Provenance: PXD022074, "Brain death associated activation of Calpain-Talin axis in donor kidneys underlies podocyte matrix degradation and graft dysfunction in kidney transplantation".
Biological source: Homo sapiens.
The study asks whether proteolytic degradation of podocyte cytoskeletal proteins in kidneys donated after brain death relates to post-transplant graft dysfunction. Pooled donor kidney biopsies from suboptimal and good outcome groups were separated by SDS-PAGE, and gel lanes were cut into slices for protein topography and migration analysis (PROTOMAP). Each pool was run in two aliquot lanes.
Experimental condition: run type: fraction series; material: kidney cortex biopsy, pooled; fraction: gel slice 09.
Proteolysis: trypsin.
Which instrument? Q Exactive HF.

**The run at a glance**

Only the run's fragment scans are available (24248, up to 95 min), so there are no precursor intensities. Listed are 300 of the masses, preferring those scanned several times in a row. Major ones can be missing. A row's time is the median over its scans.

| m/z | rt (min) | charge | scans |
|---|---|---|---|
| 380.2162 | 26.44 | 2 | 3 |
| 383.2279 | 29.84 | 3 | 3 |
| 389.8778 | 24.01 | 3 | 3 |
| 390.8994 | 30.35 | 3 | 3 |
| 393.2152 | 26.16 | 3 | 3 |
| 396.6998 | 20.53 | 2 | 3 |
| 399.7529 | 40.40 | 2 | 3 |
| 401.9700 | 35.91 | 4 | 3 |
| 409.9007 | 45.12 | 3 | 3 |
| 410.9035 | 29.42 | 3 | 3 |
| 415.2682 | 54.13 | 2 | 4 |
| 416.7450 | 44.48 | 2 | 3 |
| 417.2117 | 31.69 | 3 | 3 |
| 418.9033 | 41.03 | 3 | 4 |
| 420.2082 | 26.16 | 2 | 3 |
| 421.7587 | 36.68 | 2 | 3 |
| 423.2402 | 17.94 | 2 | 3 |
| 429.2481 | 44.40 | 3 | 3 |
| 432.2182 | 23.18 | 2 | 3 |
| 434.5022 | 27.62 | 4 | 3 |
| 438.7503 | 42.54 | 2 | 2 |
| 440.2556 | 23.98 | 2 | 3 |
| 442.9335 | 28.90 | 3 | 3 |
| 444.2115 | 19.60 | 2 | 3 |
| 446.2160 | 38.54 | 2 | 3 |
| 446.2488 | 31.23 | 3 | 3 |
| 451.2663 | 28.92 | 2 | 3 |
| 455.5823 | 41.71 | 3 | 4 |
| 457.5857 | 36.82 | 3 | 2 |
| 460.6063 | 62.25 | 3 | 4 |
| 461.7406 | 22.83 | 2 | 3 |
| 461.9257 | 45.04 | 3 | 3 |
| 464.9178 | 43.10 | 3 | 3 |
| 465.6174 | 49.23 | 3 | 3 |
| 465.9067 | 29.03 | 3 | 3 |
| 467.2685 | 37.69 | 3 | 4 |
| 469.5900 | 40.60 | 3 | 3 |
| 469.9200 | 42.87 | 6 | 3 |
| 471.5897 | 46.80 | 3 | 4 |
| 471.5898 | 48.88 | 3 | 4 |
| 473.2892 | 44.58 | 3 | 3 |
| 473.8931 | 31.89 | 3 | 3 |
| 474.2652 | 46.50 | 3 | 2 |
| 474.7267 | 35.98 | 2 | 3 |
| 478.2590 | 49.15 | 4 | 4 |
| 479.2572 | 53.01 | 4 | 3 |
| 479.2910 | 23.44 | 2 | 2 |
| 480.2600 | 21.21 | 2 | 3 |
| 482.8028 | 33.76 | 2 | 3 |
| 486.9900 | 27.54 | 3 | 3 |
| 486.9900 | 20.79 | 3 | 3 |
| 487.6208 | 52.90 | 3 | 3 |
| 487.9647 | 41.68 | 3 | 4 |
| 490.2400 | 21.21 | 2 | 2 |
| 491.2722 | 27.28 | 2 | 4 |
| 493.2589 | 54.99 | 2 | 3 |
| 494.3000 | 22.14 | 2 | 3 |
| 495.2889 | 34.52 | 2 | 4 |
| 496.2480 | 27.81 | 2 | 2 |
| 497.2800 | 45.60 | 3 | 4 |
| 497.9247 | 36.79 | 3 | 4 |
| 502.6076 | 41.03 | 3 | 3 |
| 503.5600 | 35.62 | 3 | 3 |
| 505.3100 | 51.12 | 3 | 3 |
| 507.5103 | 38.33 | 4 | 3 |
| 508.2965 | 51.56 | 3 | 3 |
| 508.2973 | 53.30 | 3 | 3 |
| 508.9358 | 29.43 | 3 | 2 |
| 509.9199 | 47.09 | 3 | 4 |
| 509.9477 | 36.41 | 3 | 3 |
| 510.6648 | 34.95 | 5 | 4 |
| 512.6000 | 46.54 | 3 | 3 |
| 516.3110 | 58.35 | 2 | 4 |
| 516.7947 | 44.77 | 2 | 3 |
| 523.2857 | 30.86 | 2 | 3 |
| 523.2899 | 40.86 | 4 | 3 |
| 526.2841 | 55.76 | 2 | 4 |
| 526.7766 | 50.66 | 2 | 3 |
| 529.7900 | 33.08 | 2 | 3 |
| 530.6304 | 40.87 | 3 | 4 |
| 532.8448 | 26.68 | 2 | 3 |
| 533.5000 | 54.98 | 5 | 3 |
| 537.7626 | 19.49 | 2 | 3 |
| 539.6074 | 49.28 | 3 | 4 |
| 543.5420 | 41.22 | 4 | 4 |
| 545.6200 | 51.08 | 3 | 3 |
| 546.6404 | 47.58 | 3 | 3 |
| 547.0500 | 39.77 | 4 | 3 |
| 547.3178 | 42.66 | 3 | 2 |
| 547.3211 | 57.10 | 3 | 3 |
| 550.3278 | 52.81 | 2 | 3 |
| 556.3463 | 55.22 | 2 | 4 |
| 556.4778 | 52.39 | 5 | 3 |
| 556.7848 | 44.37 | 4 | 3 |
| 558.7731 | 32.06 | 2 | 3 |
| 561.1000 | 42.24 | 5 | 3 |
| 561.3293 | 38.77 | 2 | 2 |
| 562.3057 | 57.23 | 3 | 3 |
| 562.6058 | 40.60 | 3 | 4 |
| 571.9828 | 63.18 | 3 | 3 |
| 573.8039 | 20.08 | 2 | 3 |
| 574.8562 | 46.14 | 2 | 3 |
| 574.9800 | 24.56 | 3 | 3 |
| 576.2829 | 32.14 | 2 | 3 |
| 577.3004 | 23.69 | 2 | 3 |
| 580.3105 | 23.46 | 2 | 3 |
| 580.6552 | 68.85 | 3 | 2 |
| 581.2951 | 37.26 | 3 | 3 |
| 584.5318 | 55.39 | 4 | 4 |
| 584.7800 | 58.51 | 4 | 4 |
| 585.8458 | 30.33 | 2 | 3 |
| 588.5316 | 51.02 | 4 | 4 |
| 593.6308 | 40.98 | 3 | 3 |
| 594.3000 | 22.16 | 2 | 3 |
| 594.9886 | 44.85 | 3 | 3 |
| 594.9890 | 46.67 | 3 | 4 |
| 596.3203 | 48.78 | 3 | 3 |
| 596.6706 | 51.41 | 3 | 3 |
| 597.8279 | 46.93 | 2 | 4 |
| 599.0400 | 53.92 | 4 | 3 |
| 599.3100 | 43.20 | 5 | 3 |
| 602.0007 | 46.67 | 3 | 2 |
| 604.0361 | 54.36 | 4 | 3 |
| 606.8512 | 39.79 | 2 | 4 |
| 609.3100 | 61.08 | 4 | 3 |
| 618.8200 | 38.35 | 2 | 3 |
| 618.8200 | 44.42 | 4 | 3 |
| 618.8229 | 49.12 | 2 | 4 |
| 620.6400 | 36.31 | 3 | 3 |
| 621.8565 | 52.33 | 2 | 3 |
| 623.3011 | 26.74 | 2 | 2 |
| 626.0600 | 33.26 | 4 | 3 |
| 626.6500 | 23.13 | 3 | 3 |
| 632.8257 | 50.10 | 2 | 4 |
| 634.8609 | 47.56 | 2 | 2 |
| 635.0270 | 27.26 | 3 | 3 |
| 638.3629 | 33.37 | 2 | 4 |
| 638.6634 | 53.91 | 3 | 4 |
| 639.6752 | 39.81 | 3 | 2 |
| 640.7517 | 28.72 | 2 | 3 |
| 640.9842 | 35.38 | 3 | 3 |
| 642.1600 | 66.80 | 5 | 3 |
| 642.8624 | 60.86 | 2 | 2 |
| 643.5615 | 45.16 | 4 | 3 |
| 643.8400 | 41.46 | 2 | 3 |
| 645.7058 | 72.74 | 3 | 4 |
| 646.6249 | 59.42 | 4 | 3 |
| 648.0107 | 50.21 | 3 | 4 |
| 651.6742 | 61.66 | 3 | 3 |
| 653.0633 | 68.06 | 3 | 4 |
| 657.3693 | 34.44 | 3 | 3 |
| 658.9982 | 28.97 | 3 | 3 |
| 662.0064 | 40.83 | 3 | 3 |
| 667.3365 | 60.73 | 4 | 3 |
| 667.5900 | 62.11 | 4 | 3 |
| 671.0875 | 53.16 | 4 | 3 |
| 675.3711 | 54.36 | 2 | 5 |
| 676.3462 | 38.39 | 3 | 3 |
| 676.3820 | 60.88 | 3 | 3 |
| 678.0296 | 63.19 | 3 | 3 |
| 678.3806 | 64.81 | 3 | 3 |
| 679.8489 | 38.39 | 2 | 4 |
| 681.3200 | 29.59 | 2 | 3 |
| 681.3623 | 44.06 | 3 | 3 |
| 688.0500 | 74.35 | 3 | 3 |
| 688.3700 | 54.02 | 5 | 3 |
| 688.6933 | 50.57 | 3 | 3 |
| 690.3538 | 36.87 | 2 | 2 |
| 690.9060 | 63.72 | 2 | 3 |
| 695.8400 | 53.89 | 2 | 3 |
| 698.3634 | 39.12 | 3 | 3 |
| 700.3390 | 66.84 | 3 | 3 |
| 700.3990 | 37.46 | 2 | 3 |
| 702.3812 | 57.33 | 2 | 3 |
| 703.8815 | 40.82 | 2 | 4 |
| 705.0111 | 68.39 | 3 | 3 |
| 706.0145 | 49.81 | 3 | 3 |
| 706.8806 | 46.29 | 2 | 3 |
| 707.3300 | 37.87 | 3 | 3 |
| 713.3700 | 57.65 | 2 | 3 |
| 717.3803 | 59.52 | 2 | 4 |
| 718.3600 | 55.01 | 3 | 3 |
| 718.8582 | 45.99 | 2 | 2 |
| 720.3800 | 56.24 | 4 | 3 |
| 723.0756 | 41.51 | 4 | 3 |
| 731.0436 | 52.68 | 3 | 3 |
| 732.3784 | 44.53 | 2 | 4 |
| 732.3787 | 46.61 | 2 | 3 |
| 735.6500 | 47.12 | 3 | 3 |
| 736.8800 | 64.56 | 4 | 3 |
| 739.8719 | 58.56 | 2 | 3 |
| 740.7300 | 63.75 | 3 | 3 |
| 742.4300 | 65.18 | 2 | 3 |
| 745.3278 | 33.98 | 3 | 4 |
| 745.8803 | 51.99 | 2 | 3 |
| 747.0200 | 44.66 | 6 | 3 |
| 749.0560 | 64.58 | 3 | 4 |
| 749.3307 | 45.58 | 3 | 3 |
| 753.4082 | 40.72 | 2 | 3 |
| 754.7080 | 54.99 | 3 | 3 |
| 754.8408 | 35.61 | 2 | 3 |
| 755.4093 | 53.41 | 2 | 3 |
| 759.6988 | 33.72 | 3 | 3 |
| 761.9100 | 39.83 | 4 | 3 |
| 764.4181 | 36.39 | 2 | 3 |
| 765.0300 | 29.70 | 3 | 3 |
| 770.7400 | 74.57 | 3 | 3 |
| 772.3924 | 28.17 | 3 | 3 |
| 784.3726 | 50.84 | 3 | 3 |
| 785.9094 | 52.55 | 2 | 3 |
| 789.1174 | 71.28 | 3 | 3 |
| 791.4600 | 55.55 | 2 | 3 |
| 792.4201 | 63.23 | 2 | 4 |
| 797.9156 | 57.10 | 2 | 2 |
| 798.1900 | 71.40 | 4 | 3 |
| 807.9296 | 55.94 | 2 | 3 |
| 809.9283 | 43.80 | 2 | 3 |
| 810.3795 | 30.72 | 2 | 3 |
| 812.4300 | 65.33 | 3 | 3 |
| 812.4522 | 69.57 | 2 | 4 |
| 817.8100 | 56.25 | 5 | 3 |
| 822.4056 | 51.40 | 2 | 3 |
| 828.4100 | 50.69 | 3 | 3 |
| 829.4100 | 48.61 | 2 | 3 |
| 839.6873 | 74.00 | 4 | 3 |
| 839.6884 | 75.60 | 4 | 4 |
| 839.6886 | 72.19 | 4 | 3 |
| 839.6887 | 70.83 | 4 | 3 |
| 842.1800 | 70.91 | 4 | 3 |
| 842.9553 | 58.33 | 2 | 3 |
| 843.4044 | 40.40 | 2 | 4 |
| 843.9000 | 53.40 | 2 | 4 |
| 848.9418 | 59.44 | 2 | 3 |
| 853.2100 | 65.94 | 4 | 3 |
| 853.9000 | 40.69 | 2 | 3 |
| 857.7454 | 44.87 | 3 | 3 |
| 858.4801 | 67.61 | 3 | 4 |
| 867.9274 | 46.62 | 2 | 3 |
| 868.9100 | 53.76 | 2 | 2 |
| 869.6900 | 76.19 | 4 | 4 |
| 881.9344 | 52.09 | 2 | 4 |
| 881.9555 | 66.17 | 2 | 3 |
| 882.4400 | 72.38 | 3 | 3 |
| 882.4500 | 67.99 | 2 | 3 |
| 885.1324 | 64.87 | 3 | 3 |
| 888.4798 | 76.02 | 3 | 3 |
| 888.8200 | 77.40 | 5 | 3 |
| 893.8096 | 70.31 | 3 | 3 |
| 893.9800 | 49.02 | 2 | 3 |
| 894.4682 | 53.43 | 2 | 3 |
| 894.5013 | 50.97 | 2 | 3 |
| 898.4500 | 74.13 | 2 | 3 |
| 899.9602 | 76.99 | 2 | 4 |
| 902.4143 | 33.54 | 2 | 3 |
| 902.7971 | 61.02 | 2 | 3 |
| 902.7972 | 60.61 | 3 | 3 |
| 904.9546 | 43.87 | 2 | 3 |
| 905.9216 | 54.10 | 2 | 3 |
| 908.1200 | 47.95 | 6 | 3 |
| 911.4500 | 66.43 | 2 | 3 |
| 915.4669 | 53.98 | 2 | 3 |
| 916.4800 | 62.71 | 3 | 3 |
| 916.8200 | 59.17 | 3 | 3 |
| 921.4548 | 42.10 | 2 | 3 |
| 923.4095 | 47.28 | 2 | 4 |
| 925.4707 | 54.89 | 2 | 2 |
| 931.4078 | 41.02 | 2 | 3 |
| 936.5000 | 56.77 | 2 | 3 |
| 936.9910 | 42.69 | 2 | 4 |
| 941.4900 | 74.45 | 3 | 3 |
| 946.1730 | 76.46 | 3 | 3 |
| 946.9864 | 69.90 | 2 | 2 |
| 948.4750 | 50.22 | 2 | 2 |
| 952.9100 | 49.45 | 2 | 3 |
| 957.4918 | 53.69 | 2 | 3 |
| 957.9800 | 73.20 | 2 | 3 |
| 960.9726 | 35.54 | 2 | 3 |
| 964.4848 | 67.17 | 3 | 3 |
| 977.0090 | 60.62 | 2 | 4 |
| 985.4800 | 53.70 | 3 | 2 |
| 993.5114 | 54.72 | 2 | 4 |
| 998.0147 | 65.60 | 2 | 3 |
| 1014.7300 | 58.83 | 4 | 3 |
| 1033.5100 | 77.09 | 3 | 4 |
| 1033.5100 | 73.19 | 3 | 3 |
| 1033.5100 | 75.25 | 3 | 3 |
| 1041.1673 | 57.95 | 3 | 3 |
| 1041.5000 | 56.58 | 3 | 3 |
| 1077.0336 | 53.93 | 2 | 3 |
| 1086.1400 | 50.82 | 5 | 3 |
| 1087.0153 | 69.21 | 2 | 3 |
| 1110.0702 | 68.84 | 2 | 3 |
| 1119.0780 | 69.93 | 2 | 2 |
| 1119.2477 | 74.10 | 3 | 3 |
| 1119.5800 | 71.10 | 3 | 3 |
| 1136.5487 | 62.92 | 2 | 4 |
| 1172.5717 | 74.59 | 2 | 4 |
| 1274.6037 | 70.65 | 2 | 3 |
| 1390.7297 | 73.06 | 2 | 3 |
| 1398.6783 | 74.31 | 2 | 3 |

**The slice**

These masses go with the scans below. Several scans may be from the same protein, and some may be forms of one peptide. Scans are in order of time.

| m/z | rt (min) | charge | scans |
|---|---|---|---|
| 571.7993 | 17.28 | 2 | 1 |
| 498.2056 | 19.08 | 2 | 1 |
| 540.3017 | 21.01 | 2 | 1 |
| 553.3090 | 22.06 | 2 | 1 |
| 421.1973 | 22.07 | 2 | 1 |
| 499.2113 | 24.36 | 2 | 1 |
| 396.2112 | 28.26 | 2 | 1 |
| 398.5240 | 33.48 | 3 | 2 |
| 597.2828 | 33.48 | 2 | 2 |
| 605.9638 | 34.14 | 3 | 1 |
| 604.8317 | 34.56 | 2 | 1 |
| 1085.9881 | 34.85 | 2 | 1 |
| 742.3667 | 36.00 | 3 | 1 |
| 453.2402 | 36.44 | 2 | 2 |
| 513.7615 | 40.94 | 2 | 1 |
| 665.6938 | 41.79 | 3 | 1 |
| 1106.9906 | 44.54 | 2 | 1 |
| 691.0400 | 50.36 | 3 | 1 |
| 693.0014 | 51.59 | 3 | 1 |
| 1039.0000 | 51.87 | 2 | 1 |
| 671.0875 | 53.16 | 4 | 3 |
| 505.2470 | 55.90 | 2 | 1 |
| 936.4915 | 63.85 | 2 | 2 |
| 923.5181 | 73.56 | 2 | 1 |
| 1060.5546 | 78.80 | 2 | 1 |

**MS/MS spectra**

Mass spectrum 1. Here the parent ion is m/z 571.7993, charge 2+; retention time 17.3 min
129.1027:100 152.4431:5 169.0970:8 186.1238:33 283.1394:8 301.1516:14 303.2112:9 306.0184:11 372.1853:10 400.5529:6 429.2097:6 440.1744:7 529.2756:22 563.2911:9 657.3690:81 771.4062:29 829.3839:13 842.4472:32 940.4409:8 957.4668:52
Peak assignments: 303.21 is y2, 657.37 is y5, 771.41 is y6, 842.45 is y7, 957.47 is y8, 186.12 is b2, 301.15 is b3, 372.19 is b4, 129.10 is y1-H2O, 940.44 is y8-NH3, 169.10 is b2-NH3, 283.14 is b3-H2O, 563.29 is precursor-NH3++, 429.21 is int(KDAN)
Interpretation: GKDANPQERK
Chance of being right: 0.99
Protein: Scinderin (SCIN, Q9Y6U3)

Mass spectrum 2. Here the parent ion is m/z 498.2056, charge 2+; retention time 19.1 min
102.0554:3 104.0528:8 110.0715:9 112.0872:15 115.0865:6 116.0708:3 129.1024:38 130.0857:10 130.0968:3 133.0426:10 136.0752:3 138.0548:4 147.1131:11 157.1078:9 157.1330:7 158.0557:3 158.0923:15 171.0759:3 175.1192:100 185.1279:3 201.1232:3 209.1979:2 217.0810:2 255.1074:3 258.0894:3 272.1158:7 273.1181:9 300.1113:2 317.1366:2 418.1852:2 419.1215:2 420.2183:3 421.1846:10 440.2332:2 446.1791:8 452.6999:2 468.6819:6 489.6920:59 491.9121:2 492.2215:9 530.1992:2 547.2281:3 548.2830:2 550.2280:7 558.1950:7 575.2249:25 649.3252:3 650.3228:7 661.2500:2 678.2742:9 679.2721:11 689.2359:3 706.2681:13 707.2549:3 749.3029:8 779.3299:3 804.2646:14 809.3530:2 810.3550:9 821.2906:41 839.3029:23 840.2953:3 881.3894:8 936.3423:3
Peak assignments: 175.12 is y1, 421.18 is y3, 550.23 is y4, 679.27 is y5, 839.30 is y6, 317.14 is b2, 446.18 is b3, 575.22 is b4, 706.27 is b5, 821.29 is b6, 157.11 is y1-H2O, 158.09 is y1-NH3, 273.12 is y2-NH3, 300.11 is b2-NH3, 558.20 is b4-NH3, 689.24 is b5-NH3, 804.26 is b6-NH3, 418.19 is a3, 547.23 is a4, 678.27 is a5, 489.69 is precursor-NH3++, 419.12 is int(C(cam)EE), 102.06 is imm(E), 104.05 is imm(M), 112.09 is imm(R-NH3), 133.04 is imm(C(cam))
Interpretation: RC(cam)EEMDR
Chance of being right: 0.99
Protein: V-type proton ATPase 116 kDa subunit a 1 (ATP6V0A1, Q93050)

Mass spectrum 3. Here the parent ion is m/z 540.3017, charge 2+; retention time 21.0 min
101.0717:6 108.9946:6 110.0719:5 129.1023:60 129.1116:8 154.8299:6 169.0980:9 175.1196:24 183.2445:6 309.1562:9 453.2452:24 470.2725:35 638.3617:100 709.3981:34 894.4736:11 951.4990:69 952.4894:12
Peak assignments: 175.12 is y1, 470.27 is y4, 638.36 is y6, 709.40 is y7, 894.47 is y9, 951.50 is y10, 453.25 is b10++, 169.10 is b2-NH3, 101.07 is imm(Q)
Interpretation: KGGQAPAPPTR
Chance of being right: 0.99
Protein: Scinderin (SCIN, Q9Y6U3)

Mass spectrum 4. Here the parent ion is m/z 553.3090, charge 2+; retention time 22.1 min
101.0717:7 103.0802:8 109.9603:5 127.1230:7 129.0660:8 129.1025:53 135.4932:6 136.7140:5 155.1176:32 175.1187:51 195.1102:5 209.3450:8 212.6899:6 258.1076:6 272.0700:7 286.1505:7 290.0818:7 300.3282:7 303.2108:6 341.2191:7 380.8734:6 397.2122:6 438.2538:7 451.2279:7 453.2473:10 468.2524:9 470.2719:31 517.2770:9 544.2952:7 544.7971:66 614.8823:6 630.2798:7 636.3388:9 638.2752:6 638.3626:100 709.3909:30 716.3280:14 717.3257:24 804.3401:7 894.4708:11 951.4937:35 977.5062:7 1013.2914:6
Compared with scan 3, the neutral mass is about 26.01 Da heavier. Recurring here: that scan's y1, y4, y6, y7, y9 and y10.
Peak assignments: 175.12 is y1, 470.27 is y4, 638.36 is y6, 709.39 is y7, 894.47 is y9, 951.49 is y10, 155.12 is b1, 397.21 is b4, 468.25 is b5, 636.34 is b7, 453.25 is y4-NH3, 195.11 is b2-NH3, 451.23 is b5-NH3, 127.12 is a1, 544.30 is precursor-H2O++, 544.80 is precursor-NH3++, 101.07 is imm(Q)
Interpretation: (+26)-KGGQAPAPPTR
Chance of being right: 0.90
Protein: Scinderin (SCIN, Q9Y6U3)

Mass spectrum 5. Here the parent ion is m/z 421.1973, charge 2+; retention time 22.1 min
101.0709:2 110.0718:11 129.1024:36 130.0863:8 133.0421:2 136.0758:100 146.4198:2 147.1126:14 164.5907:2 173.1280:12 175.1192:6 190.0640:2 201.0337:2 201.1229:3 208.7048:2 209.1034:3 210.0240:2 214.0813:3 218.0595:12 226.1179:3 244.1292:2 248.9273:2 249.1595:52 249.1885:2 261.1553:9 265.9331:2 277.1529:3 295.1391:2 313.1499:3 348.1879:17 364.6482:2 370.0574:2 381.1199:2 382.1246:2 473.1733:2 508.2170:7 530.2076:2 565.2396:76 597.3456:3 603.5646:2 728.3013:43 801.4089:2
Peak assignments: 147.11 is y1, 261.16 is y2, 348.19 is y3, 508.22 is y4, 565.24 is y5, 728.30 is y6, 277.15 is b2, 129.10 is y1-H2O, 130.09 is y1-NH3, 244.13 is y2-NH3, 249.16 is a2, 190.06 is int(GC(cam)-CO), 218.06 is int(GC(cam)), 381.12 is int(YGC(cam)), 133.04 is imm(C(cam)), 136.08 is imm(Y)
Interpretation: LYGC(cam)SNK
Chance of being right: 0.99
Protein: Scinderin (SCIN, Q9Y6U3)

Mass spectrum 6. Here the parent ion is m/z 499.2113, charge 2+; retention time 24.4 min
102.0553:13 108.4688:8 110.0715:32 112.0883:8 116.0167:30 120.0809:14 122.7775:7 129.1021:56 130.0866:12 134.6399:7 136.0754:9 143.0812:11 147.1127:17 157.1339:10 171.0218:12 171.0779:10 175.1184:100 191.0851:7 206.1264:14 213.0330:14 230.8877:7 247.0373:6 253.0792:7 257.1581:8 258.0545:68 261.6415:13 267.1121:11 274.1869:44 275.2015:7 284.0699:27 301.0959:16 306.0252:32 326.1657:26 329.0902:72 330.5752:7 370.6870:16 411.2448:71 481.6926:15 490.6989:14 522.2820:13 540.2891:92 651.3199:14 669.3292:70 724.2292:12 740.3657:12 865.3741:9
Peak assignments: 175.12 is y1, 274.19 is y2, 411.24 is y3, 540.29 is y4, 669.33 is y5, 740.37 is y6, 370.69 is y6++, 258.05 is b2, 329.09 is b3, 724.23 is b6, 257.16 is y2-NH3, 522.28 is y4-H2O, 261.64 is y4-H2O++, 651.32 is y5-H2O, 326.17 is y5-H2O++, 301.10 is a3, 490.70 is precursor-NH3++, 102.06 is imm(E), 110.07 is imm(H)
Interpretation: C(cam)N(-nh3)AEEHVR
Chance of being right: 0.90
Protein: Lysosome-associated membrane glycoprotein 1 (LAMP1, P11279)

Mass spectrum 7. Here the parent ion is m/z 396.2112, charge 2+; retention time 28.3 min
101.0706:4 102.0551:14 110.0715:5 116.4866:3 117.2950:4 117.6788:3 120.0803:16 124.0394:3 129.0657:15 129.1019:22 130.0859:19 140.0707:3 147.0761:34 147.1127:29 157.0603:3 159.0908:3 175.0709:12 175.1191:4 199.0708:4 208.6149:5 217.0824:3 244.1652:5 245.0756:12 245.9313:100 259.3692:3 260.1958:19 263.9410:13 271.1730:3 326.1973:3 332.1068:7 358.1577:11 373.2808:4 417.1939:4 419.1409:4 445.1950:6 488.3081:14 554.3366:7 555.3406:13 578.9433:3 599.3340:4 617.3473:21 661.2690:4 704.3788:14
Peak assignments: 147.11 is y1, 260.20 is y2, 373.28 is y3, 488.31 is y4, 617.35 is y5, 704.38 is y6, 175.07 is b2, 419.14 is b4, 129.10 is y1-H2O, 130.09 is y1-NH3, 599.33 is y5-H2O, 157.06 is b2-H2O, 147.08 is a2, 332.11 is int(SED), 358.16 is int(EDI), 445.20 is int(SEDI), 102.06 is imm(E)
Interpretation: SSEDIIK
Chance of being right: 0.99
Protein: Actin-binding LIM protein 1 (ABLIM1, O14639) (or a close relative)

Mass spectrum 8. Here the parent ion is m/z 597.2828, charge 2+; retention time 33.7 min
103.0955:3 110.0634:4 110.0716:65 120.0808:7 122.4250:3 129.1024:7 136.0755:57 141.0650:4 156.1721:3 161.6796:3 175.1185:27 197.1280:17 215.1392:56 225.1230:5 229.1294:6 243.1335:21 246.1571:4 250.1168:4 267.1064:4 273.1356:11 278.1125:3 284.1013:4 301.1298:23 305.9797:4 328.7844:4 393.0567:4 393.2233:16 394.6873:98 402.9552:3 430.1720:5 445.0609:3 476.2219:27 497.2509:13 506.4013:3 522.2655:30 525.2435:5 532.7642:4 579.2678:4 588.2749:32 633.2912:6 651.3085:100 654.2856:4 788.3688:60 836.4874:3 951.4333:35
Peak assignments: 175.12 is y1, 246.16 is y2, 393.22 is y3, 522.27 is y4, 651.31 is y5, 788.37 is y6, 394.69 is y6++, 951.43 is y7, 476.22 is y7++, 532.76 is y8++, 243.13 is b2, 229.13 is y2-NH3, 225.12 is b2-H2O, 525.24 is b4-H2O, 654.29 is b5-H2O, 215.14 is a2, 588.27 is precursor-H2O++, 267.11 is int(HE), 273.14 is int(YH-CO), 301.13 is int(YH), 430.17 is int(YHE), 110.07 is imm(H), 120.08 is imm(F), 136.08 is imm(Y)
Interpretation: ELYHEEFAR
Chance of being right: 0.99
Protein: Scinderin (SCIN, Q9Y6U3)

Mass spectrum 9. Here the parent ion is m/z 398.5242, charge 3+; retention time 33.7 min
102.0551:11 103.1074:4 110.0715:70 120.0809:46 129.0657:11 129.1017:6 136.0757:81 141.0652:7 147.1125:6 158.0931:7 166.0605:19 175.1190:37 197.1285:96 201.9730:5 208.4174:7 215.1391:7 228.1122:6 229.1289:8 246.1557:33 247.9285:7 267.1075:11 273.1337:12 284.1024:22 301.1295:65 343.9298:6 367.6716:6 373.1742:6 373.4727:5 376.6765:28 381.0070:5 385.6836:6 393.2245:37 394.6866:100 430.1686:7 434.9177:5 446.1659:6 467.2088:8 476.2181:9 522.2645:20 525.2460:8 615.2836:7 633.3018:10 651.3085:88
Same neutral mass as scan 8, at another charge and at about the same time. Recurring here: scan 8's y1, y2, y3, y4, y5, y6++ and y7++.
Peak assignments: 175.12 is y1, 246.16 is y2, 393.22 is y3, 522.26 is y4, 651.31 is y5, 394.69 is y6++, 476.22 is y7++, 158.09 is y1-NH3, 229.13 is y2-NH3, 633.30 is y5-H2O, 385.68 is y6-H2O++, 467.21 is y7-H2O++, 525.25 is b4-H2O, 102.06 is a1, 215.14 is a2, 267.11 is int(HE), 273.13 is int(YH-CO), 301.13 is int(YH), 430.17 is int(YHE), 110.07 is imm(H), 120.08 is imm(F), 136.08 is imm(Y)
Interpretation: ELYHEEFAR
Chance of being right: 0.99
Protein: Scinderin (SCIN, Q9Y6U3)

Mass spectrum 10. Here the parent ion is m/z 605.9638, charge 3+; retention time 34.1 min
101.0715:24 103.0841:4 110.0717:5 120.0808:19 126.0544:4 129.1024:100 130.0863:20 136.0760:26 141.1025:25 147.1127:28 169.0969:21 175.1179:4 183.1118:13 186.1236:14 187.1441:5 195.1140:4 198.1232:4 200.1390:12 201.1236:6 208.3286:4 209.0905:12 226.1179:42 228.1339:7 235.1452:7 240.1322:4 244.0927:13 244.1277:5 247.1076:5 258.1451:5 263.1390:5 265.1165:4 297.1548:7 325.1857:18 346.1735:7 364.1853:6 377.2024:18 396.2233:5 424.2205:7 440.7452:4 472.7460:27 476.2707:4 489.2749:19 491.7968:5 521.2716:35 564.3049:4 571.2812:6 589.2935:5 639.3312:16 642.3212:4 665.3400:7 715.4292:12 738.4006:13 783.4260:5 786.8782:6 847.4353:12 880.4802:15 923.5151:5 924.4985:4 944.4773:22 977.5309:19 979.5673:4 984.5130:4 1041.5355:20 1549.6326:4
Peak assignments: 147.11 is y1, 377.20 is y3, 476.27 is y4, 639.33 is y5, 738.40 is y6, 923.52 is y8, 564.30 is y10++, 665.34 is y12++, 786.88 is y14++, 244.13 is b2, 129.10 is y1-H2O, 130.09 is y1-NH3, 258.15 is y2-H2O, 226.12 is b2-H2O, 346.17 is int(YVT-H2O), 364.19 is int(YVT), 101.07 is imm(Q), 120.08 is imm(F), 136.08 is imm(Y)
Interpretation: DKDQSDGFGKVYVTEK
Chance of being right: 0.99
Protein: Scinderin (SCIN, Q9Y6U3)

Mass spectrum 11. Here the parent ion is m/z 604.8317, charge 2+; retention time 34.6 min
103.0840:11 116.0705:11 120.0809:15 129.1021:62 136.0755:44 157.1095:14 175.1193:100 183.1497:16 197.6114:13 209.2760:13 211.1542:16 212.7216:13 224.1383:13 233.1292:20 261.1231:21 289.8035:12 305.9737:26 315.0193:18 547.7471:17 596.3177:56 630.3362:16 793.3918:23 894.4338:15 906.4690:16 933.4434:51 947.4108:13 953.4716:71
Peak assignments: 175.12 is y1, 953.47 is y7, 630.34 is b5, 793.39 is b6, 906.47 is b7, 596.32 is precursor-NH3++, 261.12 is int(PY), 136.08 is imm(Y)
Interpretation: RVPYNYLQR
Chance of being right: 0.99
Protein: Prolyl 3-hydroxylase 2 (P3H2, Q8IVL5)

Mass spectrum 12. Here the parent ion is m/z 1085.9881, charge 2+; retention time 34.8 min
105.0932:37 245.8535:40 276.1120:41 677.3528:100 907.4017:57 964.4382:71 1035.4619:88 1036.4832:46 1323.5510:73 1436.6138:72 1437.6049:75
Peak assignments: 677.35 is y6, 907.40 is y8, 1035.46 is y10, 1323.55 is y12
Interpretation: LSDAGQYLC(cam)QAGDDSNSNKK
Chance of being right: 0.90
Protein: Polymeric immunoglobulin receptor (PIGR, P01833)

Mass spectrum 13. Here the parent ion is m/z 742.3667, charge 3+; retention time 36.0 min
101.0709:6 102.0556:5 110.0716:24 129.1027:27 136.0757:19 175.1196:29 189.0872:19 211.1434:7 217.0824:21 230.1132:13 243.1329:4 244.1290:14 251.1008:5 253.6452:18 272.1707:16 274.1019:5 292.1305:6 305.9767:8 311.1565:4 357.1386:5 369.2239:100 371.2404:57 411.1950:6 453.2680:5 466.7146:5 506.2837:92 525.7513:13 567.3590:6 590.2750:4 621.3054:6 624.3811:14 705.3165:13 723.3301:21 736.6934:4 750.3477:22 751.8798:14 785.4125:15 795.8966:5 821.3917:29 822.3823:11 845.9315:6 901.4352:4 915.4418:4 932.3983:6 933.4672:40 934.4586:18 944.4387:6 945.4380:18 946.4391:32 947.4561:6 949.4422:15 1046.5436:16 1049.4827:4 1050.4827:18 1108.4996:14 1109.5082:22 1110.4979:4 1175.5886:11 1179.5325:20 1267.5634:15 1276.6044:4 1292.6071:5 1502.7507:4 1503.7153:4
Peak assignments: 175.12 is y1, 272.17 is y2, 369.22 is y3, 506.28 is y4, 253.65 is y4++, 621.31 is y5, 311.16 is y5++, 750.35 is y6, 821.39 is y7, 411.20 is y7++, 949.44 is y8, 1050.48 is y9, 525.75 is y9++, 1179.53 is y10, 590.28 is y10++, 1292.61 is y11, 1502.75 is y13, 751.88 is y13++, 845.93 is y15++, 244.13 is b2, 723.33 is b6, 933.47 is b8, 1046.54 is b9, 1175.59 is b10, 466.71 is y8-NH3++, 901.44 is y16-NH3++, 705.32 is b6-H2O, 915.44 is b8-H2O, 736.69 is precursor-NH3+++, 189.09 is int(TS), 211.14 is int(PL), 230.11 is int(QT), 243.13 is int(LE), 292.13 is int(YQ), 453.27 is int(PLLE), 101.07 is imm(Q), 102.06 is imm(E), 110.07 is imm(H), 136.08 is imm(Y)
Interpretation: KDYQTSPLLETQAEDHPPR
Chance of being right: 0.99
Protein: Scinderin (SCIN, Q9Y6U3)
Likely interfering peptide: SEGTYC(cam)C(cam)GPVPVR [z=2] - 217.08 is b2, 274.10 is b3, 371.24 is y3, 567.36 is y5, 624.38 is y6, 944.44 is y8

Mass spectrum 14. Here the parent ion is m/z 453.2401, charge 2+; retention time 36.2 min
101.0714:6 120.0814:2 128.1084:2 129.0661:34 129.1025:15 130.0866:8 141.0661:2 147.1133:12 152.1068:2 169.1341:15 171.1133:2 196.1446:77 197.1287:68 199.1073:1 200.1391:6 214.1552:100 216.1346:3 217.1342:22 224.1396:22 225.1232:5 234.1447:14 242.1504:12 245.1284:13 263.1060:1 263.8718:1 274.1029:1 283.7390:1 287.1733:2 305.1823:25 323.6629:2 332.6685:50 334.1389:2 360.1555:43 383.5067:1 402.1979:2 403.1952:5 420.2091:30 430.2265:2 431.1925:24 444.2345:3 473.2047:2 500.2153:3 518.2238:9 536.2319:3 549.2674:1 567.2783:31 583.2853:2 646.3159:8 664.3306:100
Peak assignments: 147.11 is y1, 234.14 is y2, 305.18 is y3, 420.21 is y4, 567.28 is y5, 664.33 is y6, 332.67 is y6++, 242.15 is b2, 129.10 is y1-H2O, 130.09 is y1-NH3, 216.13 is y2-H2O, 287.17 is y3-H2O, 402.20 is y4-H2O, 549.27 is y5-H2O, 646.32 is y6-H2O, 323.66 is y6-H2O++, 224.14 is b2-H2O, 225.12 is b2-NH3, 583.29 is b5-H2O, 101.07 is a1, 214.16 is a2, 444.23 is precursor-H2O++, 217.13 is int(PF-CO), 245.13 is int(PF), 274.10 is int(DAS), 334.14 is int(FDA), 360.16 is int(PFD), 431.19 is int(PFDA), 518.22 is int(PFDAS), 120.08 is imm(F)
Interpretation: QIPFDASK
Chance of being right: 0.99
Protein: Scinderin (SCIN, Q9Y6U3)

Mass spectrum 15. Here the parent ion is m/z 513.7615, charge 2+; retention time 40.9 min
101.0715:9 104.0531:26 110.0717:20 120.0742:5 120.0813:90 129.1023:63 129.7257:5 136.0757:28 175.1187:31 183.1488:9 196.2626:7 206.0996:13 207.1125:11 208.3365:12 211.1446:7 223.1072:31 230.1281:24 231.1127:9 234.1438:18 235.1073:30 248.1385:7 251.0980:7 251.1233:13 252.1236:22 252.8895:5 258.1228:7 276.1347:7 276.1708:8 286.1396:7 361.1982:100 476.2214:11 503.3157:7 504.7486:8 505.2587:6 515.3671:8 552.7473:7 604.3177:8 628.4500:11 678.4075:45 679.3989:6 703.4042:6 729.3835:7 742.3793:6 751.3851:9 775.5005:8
Peak assignments: 175.12 is y1, 361.20 is y2, 476.22 is y3, 604.32 is y4, 751.39 is y5, 276.13 is b2, 258.12 is b2-H2O, 101.07 is a1, 248.14 is a2, 504.75 is precursor-H2O++, 120.08 is imm(F)
Interpretation: QFFKDWR
Chance of being right: 0.98
Protein: Scinderin (SCIN, Q9Y6U3)

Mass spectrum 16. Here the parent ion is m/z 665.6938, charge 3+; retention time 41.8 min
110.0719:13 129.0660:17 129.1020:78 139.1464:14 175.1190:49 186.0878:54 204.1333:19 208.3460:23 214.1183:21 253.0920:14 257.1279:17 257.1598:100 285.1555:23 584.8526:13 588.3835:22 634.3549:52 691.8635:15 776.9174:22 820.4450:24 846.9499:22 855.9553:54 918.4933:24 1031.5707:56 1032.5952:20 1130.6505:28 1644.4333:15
Peak assignments: 175.12 is y1, 588.38 is y5, 918.49 is y8, 1031.57 is y9, 1130.65 is y10, 634.35 is y11++, 691.86 is y12++, 776.92 is y14++, 820.45 is y15++, 855.96 is y16++, 129.07 is b2, 186.09 is b3, 285.16 is b4, 846.95 is y16-H2O++, 257.16 is a4, 214.12 is int(GGV), 253.09 is int(N(deam)H), 110.07 is imm(H)
Interpretation: AGGVASGLN(deam)HVLTNDLTAKR
Chance of being right: 0.98
Protein: Scinderin (SCIN, Q9Y6U3)

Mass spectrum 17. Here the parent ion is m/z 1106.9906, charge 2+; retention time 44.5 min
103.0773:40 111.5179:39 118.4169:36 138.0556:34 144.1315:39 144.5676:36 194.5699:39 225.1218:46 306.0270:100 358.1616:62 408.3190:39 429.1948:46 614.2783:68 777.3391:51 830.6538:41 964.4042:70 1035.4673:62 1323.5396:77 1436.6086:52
Peak assignments: 1035.47 is y10, 1323.54 is y12, 358.16 is b3, 429.19 is b4, 614.28 is b6, 777.34 is b7, 225.12 is b2-H2O
Interpretation: (ac)-LSDAGQYLC(cam)QAGDDSNSNKK
Chance of being right: 0.40
Protein: Polymeric immunoglobulin receptor (PIGR, P01833), if the peptide is right

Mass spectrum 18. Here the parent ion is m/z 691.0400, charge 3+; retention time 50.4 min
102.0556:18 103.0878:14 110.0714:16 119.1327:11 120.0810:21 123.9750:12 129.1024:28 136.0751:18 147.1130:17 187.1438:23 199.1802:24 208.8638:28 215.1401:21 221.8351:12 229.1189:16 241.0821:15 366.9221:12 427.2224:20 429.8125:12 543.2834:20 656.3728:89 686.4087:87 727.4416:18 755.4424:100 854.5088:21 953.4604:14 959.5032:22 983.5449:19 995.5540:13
Peak assignments: 147.11 is y1, 187.14 is y3++, 686.41 is y6, 959.50 is y9, 543.28 is b5, 656.37 is b6, 755.44 is b7, 854.51 is b8, 983.54 is b9, 129.10 is y1-H2O, 727.44 is a7, 229.12 is int(VE), 102.06 is imm(E)
Interpretation: GRSELIVVEEGSEPSELIK
Chance of being right: 0.90
Protein: Scinderin (SCIN, Q9Y6U3)

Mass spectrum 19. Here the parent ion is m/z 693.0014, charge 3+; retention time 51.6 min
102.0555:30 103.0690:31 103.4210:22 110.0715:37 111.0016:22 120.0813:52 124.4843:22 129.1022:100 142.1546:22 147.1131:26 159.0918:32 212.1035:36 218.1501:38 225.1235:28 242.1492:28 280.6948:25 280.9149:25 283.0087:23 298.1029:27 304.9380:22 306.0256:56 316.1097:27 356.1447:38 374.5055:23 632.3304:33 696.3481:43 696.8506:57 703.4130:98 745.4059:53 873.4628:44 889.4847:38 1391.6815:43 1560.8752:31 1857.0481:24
Peak assignments: 147.11 is y1, 703.41 is y7, 889.48 is y8, 1391.68 is y12, 696.35 is y12++, 242.15 is b2, 129.10 is y1-H2O, 225.12 is b2-NH3, 356.14 is int(EEP), 102.06 is imm(E), 120.08 is imm(F), 159.09 is imm(W), 696.85 is y12++ isotope
Interpretation: IQEGEEPEEFWNSLGGKK
Chance of being right: 0.90
Protein: Scinderin (SCIN, Q9Y6U3)

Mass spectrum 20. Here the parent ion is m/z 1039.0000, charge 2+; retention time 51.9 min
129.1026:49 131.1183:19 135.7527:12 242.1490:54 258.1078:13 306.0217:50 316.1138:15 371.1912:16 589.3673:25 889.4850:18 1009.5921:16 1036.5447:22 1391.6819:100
The same neutral mass as scan 19, at another charge and at about the same time. Recurring here: scan 19's b2, y8 and y12.
Peak assignments: 589.37 is y6, 889.49 is y8, 1036.54 is y9, 1391.68 is y12, 242.15 is b2, 371.19 is b3, 129.10 is y1-H2O, 258.11 is int(QE), 316.11 is int(EGE)
Interpretation: IQEGEEPEEFWNSLGGKK
Chance of being right: 0.90
Protein: Scinderin (SCIN, Q9Y6U3)

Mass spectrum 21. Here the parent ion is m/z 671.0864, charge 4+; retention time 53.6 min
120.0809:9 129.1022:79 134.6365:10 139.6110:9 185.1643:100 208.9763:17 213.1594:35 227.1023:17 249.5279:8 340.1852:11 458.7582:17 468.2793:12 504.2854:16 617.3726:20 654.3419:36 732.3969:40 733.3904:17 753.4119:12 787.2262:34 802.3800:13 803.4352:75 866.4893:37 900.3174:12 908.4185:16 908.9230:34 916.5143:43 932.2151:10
Peak assignments: 504.29 is y4, 617.37 is y5, 732.40 is y6, 803.44 is y7, 916.51 is y8, 458.76 is y8++, 802.38 is y15++, 908.42 is y17++, 213.16 is b2, 753.41 is b7, 866.49 is b8, 129.10 is y1-H2O, 185.16 is a2, 227.10 is int(PE), 340.19 is int(PEL), 468.28 is int(KPEL), 908.92 is y17++ isotope
Interpretation: VLGEKPELPDGGDDDDIIADISNRK
Chance of being right: 0.90
Protein: Scinderin (SCIN, Q9Y6U3)

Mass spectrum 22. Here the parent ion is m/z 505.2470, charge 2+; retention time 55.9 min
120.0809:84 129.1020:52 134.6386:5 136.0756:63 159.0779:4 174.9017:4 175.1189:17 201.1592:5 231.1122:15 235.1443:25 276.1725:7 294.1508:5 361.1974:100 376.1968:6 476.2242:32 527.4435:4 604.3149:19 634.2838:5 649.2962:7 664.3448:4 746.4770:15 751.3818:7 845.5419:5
Relative to scan 15, the neutral mass is about 17.03 Da lighter. Recurring here: scan 15's y1, y2, y3, y4 and y5.
Peak assignments: 175.12 is y1, 361.20 is y2, 476.22 is y3, 604.31 is y4, 751.38 is y5, 376.20 is y5++, 649.30 is b5, 294.15 is y4-NH3++, 231.11 is a2, 120.08 is imm(F)
Interpretation: (pyro)-QFFKDWR
Chance of being right: 0.99
Protein: Scinderin (SCIN, Q9Y6U3)

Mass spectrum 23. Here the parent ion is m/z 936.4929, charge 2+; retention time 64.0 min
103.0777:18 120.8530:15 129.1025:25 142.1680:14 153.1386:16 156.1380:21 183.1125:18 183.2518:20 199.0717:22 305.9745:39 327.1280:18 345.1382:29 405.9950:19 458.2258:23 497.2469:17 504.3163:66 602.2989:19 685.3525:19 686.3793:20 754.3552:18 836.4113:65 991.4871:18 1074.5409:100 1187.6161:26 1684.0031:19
Peak assignments: 504.32 is y4, 1074.54 is y10, 1187.62 is y11, 345.14 is b3, 458.23 is b4, 685.35 is b6, 129.10 is y1-H2O, 199.07 is b2-H2O, 327.13 is b3-H2O
Interpretation: N(deam)TQIQVLPEGGETPIFK
Chance of being right: 0.80
Lower-ranked matches: NTQ(deam)IQVLPEGGETPIFK, probability 0.05
The peaks do not settle the modification site.
Protein: Scinderin (SCIN, Q9Y6U3)

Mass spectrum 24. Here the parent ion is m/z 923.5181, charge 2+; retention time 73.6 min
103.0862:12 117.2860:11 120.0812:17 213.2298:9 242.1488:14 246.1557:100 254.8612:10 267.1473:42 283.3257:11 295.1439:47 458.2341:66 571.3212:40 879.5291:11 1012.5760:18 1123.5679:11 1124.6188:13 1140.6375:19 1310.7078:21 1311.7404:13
Peak assignments: 246.16 is y2, 458.23 is y4, 571.32 is y5, 1012.58 is y9, 1140.64 is y10, 295.14 is b2, 267.15 is a2, 242.15 is int(LQ), 120.08 is imm(F)
Interpretation: FFLQGIQLNTILPDAR
Chance of being right: 0.90
Protein: Lysosome-associated membrane glycoprotein 1 (LAMP1, P11279)

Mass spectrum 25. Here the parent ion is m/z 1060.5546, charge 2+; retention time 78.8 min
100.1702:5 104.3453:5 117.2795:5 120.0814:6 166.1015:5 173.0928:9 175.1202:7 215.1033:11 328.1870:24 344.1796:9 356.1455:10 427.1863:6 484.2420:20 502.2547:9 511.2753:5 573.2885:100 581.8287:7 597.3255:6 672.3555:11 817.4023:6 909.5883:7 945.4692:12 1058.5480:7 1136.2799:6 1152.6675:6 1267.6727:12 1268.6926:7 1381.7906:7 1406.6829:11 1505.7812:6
Peak assignments: 573.29 is y5, 672.36 is y6, 945.47 is y8, 1058.55 is y9, 1406.68 is y12, 1505.78 is y13, 173.09 is b2, 502.25 is b5, 484.24 is b5-H2O, 597.33 is b6-H2O, 344.18 is int(TEI), 356.15 is int(PEE), 120.08 is imm(F)
Interpretation: TAVTEIVNSFLC(cam)LVPEEAK
Chance of being right: 0.90
Protein: FHF complex subunit HOOK-interacting protein 2B (FHIP2B, Q86V87)

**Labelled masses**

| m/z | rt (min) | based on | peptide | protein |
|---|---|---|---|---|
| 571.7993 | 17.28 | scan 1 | GKDANPQERK | SCIN |
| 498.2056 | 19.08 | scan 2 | RC(cam)EEMDR | ATP6V0A1 |
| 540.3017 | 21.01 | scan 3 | KGGQAPAPPTR | SCIN |
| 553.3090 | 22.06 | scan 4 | (+26)-KGGQAPAPPTR | SCIN |
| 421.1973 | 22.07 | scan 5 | LYGC(cam)SNK | SCIN |
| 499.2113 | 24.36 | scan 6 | C(cam)N(-nh3)AEEHVR | LAMP1 |
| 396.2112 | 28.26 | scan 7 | SSEDIIK | ABLIM1 (or a close relative) |
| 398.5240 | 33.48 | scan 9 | ELYHEEFAR | SCIN |
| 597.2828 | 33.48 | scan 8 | ELYHEEFAR | SCIN |
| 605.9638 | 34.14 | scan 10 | DKDQSDGFGKVYVTEK | SCIN |
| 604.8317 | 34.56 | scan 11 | RVPYNYLQR | P3H2 |
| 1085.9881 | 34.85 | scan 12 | LSDAGQYLC(cam)QAGDDSNSNKK | PIGR |
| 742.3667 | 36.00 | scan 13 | KDYQTSPLLETQAEDHPPR | SCIN |
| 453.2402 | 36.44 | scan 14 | QIPFDASK | SCIN |
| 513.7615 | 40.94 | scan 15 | QFFKDWR | SCIN |
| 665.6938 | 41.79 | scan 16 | AGGVASGLN(deam)HVLTNDLTAKR | SCIN |
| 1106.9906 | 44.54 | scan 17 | (ac)-LSDAGQYLC(cam)QAGDDSNSNKK (only a guess) | PIGR, if the peptide is right |
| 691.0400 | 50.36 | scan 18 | GRSELIVVEEGSEPSELIK | SCIN |
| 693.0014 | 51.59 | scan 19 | IQEGEEPEEFWNSLGGKK | SCIN |
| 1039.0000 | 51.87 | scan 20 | IQEGEEPEEFWNSLGGKK | SCIN |
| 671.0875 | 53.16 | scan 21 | VLGEKPELPDGGDDDDIIADISNRK | SCIN |
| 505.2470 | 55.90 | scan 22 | (pyro)-QFFKDWR | SCIN |
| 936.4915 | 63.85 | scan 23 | N(deam)TQIQVLPEGGETPIFK (site uncertain) | SCIN |
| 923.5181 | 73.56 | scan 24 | FFLQGIQLNTILPDAR | LAMP1 |
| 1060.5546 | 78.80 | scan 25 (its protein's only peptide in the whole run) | TAVTEIVNSFLC(cam)LVPEEAK | FHIP2B (rests on one peptide) |

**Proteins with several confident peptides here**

- Scans 1, 3, 4, 5, 8, 9, 10, 13, 14, 15, 16, 18, 19, 20, 21, 22 and 23: 13 peptides of Scinderin (SCIN, Q9Y6U3). These scans cover residues 4-12, 119-138, 204-247, 298-307, 325-364, 370-377, 501-511 and 580-622 of its 715 residues.
- Scans 6 and 24: 2 peptides of Lysosome-associated membrane glycoprotein 1 (LAMP1, P11279). These scans cover residues 299-314 and 338-345 of its 417 residues.